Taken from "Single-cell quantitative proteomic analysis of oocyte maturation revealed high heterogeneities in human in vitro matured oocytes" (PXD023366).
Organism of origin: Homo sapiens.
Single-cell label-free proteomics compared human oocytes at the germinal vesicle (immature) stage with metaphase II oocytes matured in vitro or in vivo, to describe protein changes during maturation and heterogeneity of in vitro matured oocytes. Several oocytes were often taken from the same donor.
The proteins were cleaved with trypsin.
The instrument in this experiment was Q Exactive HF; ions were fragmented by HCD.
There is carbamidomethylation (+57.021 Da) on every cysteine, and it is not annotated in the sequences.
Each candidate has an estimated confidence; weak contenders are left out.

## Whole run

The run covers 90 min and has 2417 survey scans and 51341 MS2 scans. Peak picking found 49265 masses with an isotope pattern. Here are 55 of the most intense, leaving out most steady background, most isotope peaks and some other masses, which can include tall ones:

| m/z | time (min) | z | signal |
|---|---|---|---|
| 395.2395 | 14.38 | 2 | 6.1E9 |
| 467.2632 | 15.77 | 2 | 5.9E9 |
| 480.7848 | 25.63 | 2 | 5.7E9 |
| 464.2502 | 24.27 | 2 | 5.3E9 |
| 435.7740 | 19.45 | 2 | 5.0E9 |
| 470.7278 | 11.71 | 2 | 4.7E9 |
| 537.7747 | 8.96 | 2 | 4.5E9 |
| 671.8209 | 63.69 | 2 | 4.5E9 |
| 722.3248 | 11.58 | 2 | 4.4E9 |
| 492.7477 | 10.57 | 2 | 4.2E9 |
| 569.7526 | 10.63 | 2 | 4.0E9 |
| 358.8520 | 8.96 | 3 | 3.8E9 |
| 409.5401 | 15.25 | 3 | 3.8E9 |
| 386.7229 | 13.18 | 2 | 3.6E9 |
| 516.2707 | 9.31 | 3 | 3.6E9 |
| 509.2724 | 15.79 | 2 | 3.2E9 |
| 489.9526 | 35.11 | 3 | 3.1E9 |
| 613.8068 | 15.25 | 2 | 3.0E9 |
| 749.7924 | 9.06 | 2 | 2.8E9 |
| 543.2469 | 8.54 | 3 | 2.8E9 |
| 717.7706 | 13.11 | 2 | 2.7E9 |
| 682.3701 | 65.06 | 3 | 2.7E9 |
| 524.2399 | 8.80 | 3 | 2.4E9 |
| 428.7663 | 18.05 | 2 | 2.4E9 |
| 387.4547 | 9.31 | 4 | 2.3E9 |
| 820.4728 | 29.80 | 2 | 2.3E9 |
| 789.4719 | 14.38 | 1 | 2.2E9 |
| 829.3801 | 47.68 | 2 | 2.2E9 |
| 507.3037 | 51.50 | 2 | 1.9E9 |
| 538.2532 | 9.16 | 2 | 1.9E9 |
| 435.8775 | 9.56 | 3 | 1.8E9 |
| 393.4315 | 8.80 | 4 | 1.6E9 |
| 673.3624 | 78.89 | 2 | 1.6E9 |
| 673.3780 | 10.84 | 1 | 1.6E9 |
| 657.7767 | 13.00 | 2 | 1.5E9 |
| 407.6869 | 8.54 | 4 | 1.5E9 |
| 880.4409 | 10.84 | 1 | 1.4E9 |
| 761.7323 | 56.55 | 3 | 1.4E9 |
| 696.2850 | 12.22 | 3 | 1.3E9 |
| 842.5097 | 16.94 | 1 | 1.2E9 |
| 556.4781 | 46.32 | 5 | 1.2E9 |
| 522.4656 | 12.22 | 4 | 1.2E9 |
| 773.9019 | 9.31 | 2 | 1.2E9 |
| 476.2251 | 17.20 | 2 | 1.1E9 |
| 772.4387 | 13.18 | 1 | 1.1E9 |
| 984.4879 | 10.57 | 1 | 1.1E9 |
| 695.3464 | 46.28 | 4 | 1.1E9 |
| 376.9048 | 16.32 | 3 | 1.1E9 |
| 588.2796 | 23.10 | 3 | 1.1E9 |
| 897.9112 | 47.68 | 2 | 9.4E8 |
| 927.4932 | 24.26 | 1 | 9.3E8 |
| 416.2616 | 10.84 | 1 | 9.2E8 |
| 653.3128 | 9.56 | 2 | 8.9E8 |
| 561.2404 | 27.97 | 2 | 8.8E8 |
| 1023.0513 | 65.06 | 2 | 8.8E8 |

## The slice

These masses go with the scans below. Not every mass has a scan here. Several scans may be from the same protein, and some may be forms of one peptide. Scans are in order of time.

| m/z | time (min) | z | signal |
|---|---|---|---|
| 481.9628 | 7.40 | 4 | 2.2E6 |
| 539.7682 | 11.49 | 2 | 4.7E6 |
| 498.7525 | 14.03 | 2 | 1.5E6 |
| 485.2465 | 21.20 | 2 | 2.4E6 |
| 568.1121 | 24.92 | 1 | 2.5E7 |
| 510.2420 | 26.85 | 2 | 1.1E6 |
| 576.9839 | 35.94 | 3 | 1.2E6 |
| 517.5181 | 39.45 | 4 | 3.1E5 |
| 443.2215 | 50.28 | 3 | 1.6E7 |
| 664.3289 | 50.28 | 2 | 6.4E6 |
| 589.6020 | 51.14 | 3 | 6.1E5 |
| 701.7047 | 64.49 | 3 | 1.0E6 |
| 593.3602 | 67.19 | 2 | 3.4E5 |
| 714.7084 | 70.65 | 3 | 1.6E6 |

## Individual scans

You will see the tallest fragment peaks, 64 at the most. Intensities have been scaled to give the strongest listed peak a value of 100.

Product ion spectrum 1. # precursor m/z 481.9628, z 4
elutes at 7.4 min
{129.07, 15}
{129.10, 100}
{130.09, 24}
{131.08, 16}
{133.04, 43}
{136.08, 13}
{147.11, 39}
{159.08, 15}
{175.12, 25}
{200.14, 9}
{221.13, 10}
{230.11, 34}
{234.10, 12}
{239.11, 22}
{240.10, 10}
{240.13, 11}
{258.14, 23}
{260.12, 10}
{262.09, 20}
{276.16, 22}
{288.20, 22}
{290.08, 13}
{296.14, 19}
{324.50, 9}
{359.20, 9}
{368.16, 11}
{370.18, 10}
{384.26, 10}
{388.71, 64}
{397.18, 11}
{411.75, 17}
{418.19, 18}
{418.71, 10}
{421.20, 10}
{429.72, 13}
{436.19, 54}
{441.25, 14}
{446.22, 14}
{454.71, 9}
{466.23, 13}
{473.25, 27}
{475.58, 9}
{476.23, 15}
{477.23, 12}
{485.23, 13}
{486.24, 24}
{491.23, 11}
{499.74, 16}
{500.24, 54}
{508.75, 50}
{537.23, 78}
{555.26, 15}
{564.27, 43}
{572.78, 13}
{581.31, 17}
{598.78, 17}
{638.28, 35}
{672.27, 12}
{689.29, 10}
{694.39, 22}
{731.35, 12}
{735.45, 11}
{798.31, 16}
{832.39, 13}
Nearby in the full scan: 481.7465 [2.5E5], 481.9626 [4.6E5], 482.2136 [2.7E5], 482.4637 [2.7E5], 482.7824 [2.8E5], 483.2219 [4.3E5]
Peptide candidates:
  GTHTGERPYQCTTCEK (99%)
Protein: Zinc finger protein 840 (ZNF840P, A6NDX5)
Annotated peaks: {"147.11": "y1", "276.16": "y2", "436.19": "y3", "537.23": "y4", "638.28": "y5", "798.31": "y6", "159.08": "b2", "296.14": "b3", "397.18": "b4", "370.18": "b7(2+)", "418.71": "b8(2+)", "500.24": "b9(2+)", "564.27": "b10(2+)", "129.10": "y1-H2O", "130.09": "y1-NH3", "258.14": "y2-H2O", "260.12": "y4-H2O(2+)", "491.23": "b9-H2O(2+)", "555.26": "b10-H2O(2+)", "131.08": "a2", "133.04": "imm C(cam)", "136.08": "imm Y"}

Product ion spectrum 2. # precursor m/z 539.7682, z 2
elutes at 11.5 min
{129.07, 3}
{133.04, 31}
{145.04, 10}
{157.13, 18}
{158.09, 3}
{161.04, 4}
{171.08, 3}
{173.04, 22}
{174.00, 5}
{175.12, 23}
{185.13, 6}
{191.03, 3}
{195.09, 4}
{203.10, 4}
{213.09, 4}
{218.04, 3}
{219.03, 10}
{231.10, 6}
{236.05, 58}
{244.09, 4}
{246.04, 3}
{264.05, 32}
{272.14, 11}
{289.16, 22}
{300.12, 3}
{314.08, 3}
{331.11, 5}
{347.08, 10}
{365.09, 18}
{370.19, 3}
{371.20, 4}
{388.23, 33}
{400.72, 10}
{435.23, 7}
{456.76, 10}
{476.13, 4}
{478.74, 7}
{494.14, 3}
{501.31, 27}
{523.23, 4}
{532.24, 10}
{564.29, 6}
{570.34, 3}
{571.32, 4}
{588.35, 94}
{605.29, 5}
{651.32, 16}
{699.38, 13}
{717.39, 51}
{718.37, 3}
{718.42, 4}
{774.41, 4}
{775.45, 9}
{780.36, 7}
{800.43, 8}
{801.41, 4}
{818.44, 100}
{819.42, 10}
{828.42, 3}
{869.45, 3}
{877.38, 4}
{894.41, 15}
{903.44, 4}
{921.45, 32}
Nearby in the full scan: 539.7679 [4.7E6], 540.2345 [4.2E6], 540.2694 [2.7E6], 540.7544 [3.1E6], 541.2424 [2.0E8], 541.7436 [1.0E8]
Peptide candidates:
  ALNESGNAFR (90%)
Protein: Zinc finger protein 840 (ZNF840P, A6NDX5)
Annotated peaks: {"175.12": "y1", "564.29": "y5", "651.32": "y6", "780.36": "y7", "894.41": "y8", "185.13": "b2", "158.09": "y1-NH3", "877.38": "y8-NH3", "157.13": "a2"}

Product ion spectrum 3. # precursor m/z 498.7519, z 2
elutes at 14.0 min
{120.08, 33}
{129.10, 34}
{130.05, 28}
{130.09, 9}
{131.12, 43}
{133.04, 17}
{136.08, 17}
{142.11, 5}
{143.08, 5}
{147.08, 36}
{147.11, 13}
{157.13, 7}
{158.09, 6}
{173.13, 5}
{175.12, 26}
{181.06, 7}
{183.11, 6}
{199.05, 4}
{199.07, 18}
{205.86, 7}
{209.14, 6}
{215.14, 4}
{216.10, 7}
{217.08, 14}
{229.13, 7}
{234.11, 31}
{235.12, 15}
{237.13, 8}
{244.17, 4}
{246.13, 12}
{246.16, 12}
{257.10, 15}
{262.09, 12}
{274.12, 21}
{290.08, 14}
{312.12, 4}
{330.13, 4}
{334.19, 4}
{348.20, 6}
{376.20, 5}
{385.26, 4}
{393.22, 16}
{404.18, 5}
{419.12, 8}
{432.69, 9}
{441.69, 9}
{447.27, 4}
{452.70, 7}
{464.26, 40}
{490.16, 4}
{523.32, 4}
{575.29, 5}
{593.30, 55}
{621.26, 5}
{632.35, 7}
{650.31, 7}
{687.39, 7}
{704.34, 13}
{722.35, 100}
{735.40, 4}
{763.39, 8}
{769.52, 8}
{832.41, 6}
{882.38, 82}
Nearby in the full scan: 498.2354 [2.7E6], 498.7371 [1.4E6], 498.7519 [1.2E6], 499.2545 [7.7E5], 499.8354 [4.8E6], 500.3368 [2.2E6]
Peptide candidates:
  IPHVQGMSQ (99%)
Protein: KH domain-containing protein 3 (KHDC3L, Q587J8)
Annotated peaks: {"147.08": "y1", "234.11": "y2", "348.20": "b3", "447.27": "b4", "632.35": "b6", "763.39": "b7", "130.05": "y1-NH3", "216.10": "y2-H2O", "217.08": "y2-NH3", "832.41": "b8-H2O", "735.40": "a7"}

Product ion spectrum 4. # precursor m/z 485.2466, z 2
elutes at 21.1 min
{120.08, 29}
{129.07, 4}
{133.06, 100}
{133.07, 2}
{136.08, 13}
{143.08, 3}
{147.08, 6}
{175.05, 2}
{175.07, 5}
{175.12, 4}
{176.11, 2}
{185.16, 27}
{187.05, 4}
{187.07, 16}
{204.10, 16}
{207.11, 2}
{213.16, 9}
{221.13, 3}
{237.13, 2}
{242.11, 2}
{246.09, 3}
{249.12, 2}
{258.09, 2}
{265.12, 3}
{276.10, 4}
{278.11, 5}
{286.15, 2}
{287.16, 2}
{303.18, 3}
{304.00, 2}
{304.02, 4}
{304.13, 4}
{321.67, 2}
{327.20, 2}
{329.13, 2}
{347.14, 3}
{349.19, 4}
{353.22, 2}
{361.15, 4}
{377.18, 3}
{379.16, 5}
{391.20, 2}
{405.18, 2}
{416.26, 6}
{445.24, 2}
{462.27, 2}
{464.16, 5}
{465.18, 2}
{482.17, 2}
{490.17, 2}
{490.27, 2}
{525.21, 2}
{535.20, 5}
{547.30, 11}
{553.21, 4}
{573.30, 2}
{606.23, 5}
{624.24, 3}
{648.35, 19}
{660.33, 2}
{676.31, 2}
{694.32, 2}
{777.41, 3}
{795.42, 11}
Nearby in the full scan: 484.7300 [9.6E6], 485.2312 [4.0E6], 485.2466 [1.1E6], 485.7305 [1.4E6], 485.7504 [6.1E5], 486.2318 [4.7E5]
Peptide candidates:
  SSFTMLQR (99%)
Protein: Zinc finger protein 840 (ZNF840P, A6NDX5)
Annotated peaks: {"175.12": "y1", "303.18": "y2", "416.26": "y3", "547.30": "y4", "648.35": "y5", "795.42": "y6", "175.07": "b2", "286.15": "y2-NH3", "777.41": "y6-H2O", "304.13": "b3-H2O", "405.18": "b4-H2O", "147.08": "a2", "120.08": "imm F"}

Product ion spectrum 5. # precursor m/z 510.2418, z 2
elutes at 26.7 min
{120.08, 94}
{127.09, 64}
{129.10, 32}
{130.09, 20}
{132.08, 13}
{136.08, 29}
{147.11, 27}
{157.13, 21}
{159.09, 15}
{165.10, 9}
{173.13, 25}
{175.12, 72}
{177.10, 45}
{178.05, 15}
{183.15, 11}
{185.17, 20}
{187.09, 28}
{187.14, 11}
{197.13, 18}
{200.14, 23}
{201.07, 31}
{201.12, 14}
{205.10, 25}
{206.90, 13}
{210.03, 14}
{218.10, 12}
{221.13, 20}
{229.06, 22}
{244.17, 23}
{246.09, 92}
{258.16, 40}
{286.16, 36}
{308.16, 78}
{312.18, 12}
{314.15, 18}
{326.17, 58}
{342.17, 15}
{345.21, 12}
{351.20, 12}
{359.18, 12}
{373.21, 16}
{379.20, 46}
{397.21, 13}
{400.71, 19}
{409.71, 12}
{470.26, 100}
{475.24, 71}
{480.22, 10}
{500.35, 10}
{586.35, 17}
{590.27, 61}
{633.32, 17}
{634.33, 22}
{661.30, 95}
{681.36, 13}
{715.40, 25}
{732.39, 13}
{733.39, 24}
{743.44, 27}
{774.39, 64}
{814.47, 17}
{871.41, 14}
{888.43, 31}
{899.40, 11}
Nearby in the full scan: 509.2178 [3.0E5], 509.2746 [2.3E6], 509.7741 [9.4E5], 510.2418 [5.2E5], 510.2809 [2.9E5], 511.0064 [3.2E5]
Peptide candidates:
  MNLADYHR (99%)
Protein: KH domain-containing protein 3 (KHDC3L, Q587J8)
Annotated peaks: {"175.12": "y1", "312.18": "y2", "475.24": "y3", "590.27": "y4", "661.30": "y5", "774.39": "y6", "888.43": "y7", "246.09": "b2", "359.18": "b3", "871.41": "y7-NH3", "229.06": "b2-NH3", "218.10": "a2", "136.08": "imm Y"}

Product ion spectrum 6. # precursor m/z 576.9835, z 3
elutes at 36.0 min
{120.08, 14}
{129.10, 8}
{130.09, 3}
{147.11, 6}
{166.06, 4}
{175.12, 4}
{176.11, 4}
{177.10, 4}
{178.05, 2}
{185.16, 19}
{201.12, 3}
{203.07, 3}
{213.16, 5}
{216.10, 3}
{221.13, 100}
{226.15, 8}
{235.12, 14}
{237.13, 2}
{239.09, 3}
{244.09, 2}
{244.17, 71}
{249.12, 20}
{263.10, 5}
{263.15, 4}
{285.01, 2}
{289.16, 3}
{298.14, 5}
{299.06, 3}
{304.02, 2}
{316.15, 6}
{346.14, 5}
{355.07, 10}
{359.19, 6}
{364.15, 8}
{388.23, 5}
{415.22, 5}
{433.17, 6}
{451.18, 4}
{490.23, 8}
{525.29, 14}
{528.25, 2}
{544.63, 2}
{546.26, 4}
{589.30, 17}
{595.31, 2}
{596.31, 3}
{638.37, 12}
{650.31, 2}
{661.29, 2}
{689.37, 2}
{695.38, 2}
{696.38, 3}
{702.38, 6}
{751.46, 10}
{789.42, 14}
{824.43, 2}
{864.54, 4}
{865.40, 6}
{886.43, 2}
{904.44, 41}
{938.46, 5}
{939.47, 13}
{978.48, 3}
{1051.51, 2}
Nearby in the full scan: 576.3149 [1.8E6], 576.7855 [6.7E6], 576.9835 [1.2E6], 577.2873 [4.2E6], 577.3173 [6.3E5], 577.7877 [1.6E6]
Peptide candidates:
  PHVQGMSQILIHVNR (90%)
Protein: KH domain-containing protein 3 (KHDC3L, Q587J8)
Annotated peaks: {"175.12": "y1", "289.16": "y2", "388.23": "y3", "525.29": "y4", "263.15": "y4(2+)", "638.37": "y5", "751.46": "y6", "864.54": "y7", "544.63": "y14(3+)", "235.12": "b2", "650.31": "b6", "865.40": "b8", "978.48": "b9", "689.37": "y12-H2O(2+)"}

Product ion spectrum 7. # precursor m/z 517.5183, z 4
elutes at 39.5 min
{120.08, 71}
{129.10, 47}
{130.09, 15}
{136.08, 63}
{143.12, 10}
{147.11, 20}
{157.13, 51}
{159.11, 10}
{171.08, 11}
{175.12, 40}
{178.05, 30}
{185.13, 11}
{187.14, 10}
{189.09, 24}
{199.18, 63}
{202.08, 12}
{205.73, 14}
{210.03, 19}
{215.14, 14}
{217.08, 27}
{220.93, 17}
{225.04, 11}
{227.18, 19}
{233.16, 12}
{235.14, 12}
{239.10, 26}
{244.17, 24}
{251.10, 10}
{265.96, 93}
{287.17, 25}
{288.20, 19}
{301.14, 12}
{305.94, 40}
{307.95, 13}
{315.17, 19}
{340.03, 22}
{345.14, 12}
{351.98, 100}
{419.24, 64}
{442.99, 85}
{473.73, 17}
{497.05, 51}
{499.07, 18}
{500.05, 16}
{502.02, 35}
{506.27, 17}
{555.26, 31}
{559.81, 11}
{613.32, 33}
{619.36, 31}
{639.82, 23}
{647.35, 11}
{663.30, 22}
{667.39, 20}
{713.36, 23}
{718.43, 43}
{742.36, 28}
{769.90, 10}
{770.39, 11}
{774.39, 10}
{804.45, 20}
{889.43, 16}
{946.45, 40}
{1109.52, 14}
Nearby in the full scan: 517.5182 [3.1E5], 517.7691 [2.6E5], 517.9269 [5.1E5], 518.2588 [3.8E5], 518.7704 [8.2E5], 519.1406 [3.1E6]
Peptide candidates:
  AISEQLFCSQVHHLEIR (99%)
Protein: UDP-N-acetylglucosamine transferase subunit ALG13 (ALG13, Q9NP73)
Annotated peaks: {"175.12": "y1", "288.20": "y2", "667.39": "y5", "804.45": "y6", "559.81": "y9(2+)", "639.82": "y10(2+)", "713.36": "y11(2+)", "769.90": "y12(2+)", "185.13": "b2", "157.13": "a2", "244.17": "a3", "120.08": "imm F", "770.39": "y12(2+) isotope"}
Apparently also in the isolation window: ILTDYGFEGHPFR/3 at m/z 517.93, with b2 227.18, y3 419.24, y5 613.32, y6 742.36, y7 889.43, y8 946.45, y9 1109.52

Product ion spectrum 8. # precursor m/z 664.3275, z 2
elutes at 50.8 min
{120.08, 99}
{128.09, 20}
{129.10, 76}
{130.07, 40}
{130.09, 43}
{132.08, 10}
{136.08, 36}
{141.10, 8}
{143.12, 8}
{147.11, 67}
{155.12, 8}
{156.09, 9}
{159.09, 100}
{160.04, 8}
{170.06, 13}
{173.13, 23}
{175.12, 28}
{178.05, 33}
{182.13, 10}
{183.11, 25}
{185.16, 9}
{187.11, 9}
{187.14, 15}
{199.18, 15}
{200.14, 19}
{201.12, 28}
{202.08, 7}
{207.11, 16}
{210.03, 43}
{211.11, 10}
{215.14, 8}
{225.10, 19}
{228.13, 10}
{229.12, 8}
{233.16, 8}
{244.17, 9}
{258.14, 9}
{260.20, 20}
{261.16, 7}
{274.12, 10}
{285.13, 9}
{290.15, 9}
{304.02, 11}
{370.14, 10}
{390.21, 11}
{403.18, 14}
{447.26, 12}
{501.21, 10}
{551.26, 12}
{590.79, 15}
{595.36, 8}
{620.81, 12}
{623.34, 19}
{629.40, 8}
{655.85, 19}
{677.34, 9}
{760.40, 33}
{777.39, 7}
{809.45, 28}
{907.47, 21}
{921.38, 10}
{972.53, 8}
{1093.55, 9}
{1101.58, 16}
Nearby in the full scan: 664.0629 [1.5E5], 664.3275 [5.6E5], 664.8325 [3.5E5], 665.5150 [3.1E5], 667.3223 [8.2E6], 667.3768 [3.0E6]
Peptide candidates:
  FSWFHSEFLK (99%)
Protein: KH domain-containing protein 3 (KHDC3L, Q587J8)
Annotated peaks: {"147.11": "y1", "260.20": "y2", "623.34": "y5", "760.40": "y6", "907.47": "y7", "1093.55": "y8", "590.79": "y9(2+)", "921.38": "b7", "129.10": "y1-H2O", "130.09": "y1-NH3", "403.18": "b3-H2O", "207.11": "a2", "501.21": "FHSE internal", "120.08": "imm F", "159.09": "imm W"}

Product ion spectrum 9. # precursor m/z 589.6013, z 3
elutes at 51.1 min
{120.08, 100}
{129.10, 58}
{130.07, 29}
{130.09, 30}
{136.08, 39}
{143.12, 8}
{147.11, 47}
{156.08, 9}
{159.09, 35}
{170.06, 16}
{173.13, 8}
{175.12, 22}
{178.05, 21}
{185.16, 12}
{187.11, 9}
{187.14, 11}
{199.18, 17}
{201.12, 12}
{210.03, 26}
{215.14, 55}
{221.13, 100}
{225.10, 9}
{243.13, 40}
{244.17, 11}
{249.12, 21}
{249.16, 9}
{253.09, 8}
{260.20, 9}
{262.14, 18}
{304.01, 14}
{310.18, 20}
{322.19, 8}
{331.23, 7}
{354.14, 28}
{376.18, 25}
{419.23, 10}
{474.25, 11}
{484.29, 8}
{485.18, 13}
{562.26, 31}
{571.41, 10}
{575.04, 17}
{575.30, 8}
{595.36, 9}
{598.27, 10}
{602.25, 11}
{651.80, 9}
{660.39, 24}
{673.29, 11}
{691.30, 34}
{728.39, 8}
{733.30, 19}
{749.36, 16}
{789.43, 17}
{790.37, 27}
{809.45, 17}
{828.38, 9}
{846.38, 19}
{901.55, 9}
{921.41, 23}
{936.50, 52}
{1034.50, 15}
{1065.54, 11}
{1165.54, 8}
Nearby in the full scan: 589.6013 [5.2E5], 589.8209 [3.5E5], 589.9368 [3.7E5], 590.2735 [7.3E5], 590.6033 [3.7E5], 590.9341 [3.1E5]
Peptide candidates:
  TFTDHMLMVEWNDK (99%)
Protein: Branched-chain-amino-acid aminotransferase, mitochondrial (BCAT2, O15382)
Annotated peaks: {"147.11": "y1", "262.14": "y2", "376.18": "y3", "562.26": "y4", "691.30": "y5", "790.37": "y6", "921.41": "y7", "1034.50": "y8", "1165.54": "y9", "651.80": "y10(2+)", "249.12": "b2", "602.25": "b5", "733.30": "b6", "846.38": "b7", "129.10": "y1-H2O", "130.09": "y1-NH3", "673.29": "y5-H2O", "828.38": "b7-H2O", "221.13": "a2", "225.10": "DH-CO internal", "253.09": "DH internal", "354.14": "TDH internal", "485.18": "TDHM internal", "120.08": "imm F", "159.09": "imm W"}
Apparently also in the isolation window: LEFESLEALK/2 at m/z 589.82, with b2 243.13, y2 260.20, y3 331.23, y6 660.39, y7 789.43, y8 936.50, y9 1065.54

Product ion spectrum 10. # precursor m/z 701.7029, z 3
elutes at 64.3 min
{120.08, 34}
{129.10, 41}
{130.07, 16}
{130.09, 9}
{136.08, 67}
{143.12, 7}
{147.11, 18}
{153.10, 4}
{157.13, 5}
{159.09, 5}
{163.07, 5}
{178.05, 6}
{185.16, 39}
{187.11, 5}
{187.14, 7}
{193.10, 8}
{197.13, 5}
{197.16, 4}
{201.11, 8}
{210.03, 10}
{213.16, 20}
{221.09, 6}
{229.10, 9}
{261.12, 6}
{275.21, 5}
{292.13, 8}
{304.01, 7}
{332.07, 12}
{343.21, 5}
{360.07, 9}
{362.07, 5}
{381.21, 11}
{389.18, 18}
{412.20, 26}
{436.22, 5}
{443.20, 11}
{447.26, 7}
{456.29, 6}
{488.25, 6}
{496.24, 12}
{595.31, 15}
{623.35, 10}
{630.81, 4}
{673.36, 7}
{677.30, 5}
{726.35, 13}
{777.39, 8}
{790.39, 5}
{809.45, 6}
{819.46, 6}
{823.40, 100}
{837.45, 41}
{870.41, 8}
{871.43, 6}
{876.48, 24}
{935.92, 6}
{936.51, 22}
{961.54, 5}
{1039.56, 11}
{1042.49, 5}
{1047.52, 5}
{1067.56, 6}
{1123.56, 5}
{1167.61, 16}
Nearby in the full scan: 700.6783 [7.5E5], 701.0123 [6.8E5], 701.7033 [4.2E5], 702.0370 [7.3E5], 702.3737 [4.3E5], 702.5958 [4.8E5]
Peptide candidates:
  KILETSFGYQLPMVDSFK (99%)
Protein: NACHT, LRR and PYD domains-containing protein 11 (NLRP11, P59045)
Annotated peaks: {"147.11": "y1", "381.21": "y3", "496.24": "y4", "595.31": "y5", "726.35": "y6", "823.40": "y7", "412.20": "y7(2+)", "819.46": "b7", "876.48": "b8", "1039.56": "b9", "1167.61": "b10", "129.10": "y1-H2O", "130.09": "y1-NH3", "1047.52": "y9-NH3", "193.10": "GY-CO internal", "201.11": "PM-CO internal", "221.09": "GY internal", "229.10": "PM internal", "292.13": "YQ internal", "443.20": "PMVD internal", "677.30": "PMVDSF internal", "120.08": "imm F", "136.08": "imm Y"}

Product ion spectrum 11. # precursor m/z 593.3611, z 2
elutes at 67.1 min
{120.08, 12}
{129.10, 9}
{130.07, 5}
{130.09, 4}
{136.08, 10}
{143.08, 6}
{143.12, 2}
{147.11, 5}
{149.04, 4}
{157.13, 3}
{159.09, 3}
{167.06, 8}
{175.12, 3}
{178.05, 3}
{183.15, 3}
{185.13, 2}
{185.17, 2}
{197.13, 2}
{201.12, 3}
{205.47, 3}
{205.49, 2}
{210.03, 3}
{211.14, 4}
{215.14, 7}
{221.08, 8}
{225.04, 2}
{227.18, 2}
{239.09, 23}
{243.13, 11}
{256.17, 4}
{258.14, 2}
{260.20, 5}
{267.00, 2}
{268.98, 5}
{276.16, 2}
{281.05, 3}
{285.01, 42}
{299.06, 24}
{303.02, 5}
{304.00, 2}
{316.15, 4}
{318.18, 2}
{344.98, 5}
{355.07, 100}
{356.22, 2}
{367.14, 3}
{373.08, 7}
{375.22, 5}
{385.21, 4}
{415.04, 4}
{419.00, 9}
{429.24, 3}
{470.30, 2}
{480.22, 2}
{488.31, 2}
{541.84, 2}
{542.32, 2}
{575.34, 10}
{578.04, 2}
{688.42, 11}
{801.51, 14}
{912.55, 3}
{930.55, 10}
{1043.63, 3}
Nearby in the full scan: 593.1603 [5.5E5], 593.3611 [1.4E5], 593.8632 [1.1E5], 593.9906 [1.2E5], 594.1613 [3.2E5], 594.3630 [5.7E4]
Peptide candidates:
  AALELLSLDLK (99%)
Protein: Centrosome-associated protein CEP250 (CEP250, Q9BV73)
Annotated peaks: {"147.11": "y1", "260.20": "y2", "375.22": "y3", "488.31": "y4", "575.34": "y5", "688.42": "y6", "801.51": "y7", "930.55": "y8", "1043.63": "y9", "143.08": "b2", "256.17": "b3", "385.21": "b4", "129.10": "y1-H2O", "130.09": "y1-NH3", "470.30": "y4-H2O", "912.55": "y8-H2O"}

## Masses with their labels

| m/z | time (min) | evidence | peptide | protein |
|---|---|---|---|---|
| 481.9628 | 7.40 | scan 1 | GTHTGERPYQCTTCEK | ZNF840P |
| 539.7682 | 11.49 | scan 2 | ALNESGNAFR | ZNF840P |
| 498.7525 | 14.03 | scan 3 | IPHVQGMSQ | KHDC3L |
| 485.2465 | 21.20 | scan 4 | SSFTMLQR | ZNF840P |
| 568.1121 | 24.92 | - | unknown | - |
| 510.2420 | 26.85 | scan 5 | MNLADYHR | KHDC3L |
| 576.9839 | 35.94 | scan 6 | PHVQGMSQILIHVNR | KHDC3L |
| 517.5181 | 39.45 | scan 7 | AISEQLFCSQVHHLEIR | ALG13 |
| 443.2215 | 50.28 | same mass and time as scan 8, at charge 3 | FSWFHSEFLK | KHDC3L |
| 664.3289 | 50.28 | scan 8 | FSWFHSEFLK | KHDC3L |
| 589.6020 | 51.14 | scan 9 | TFTDHMLMVEWNDK | BCAT2 |
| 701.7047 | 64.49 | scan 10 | KILETSFGYQLPMVDSFK | NLRP11 |
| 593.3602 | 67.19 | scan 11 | AALELLSLDLK | CEP250 |
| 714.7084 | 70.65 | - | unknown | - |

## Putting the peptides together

- Scans 1, 2 and 4: 3 peptides of Zinc finger protein 840 (ZNF840P, A6NDX5). These scans cover residues 124-133, 192-199 and 409-424 of its 716 residues.
- Scans 3, 5, 6 and 8: 4 peptides of KH domain-containing protein 3 (KHDC3L, Q587J8). These scans cover residues 31-40, 63-78 and 104-111 of its 217 residues.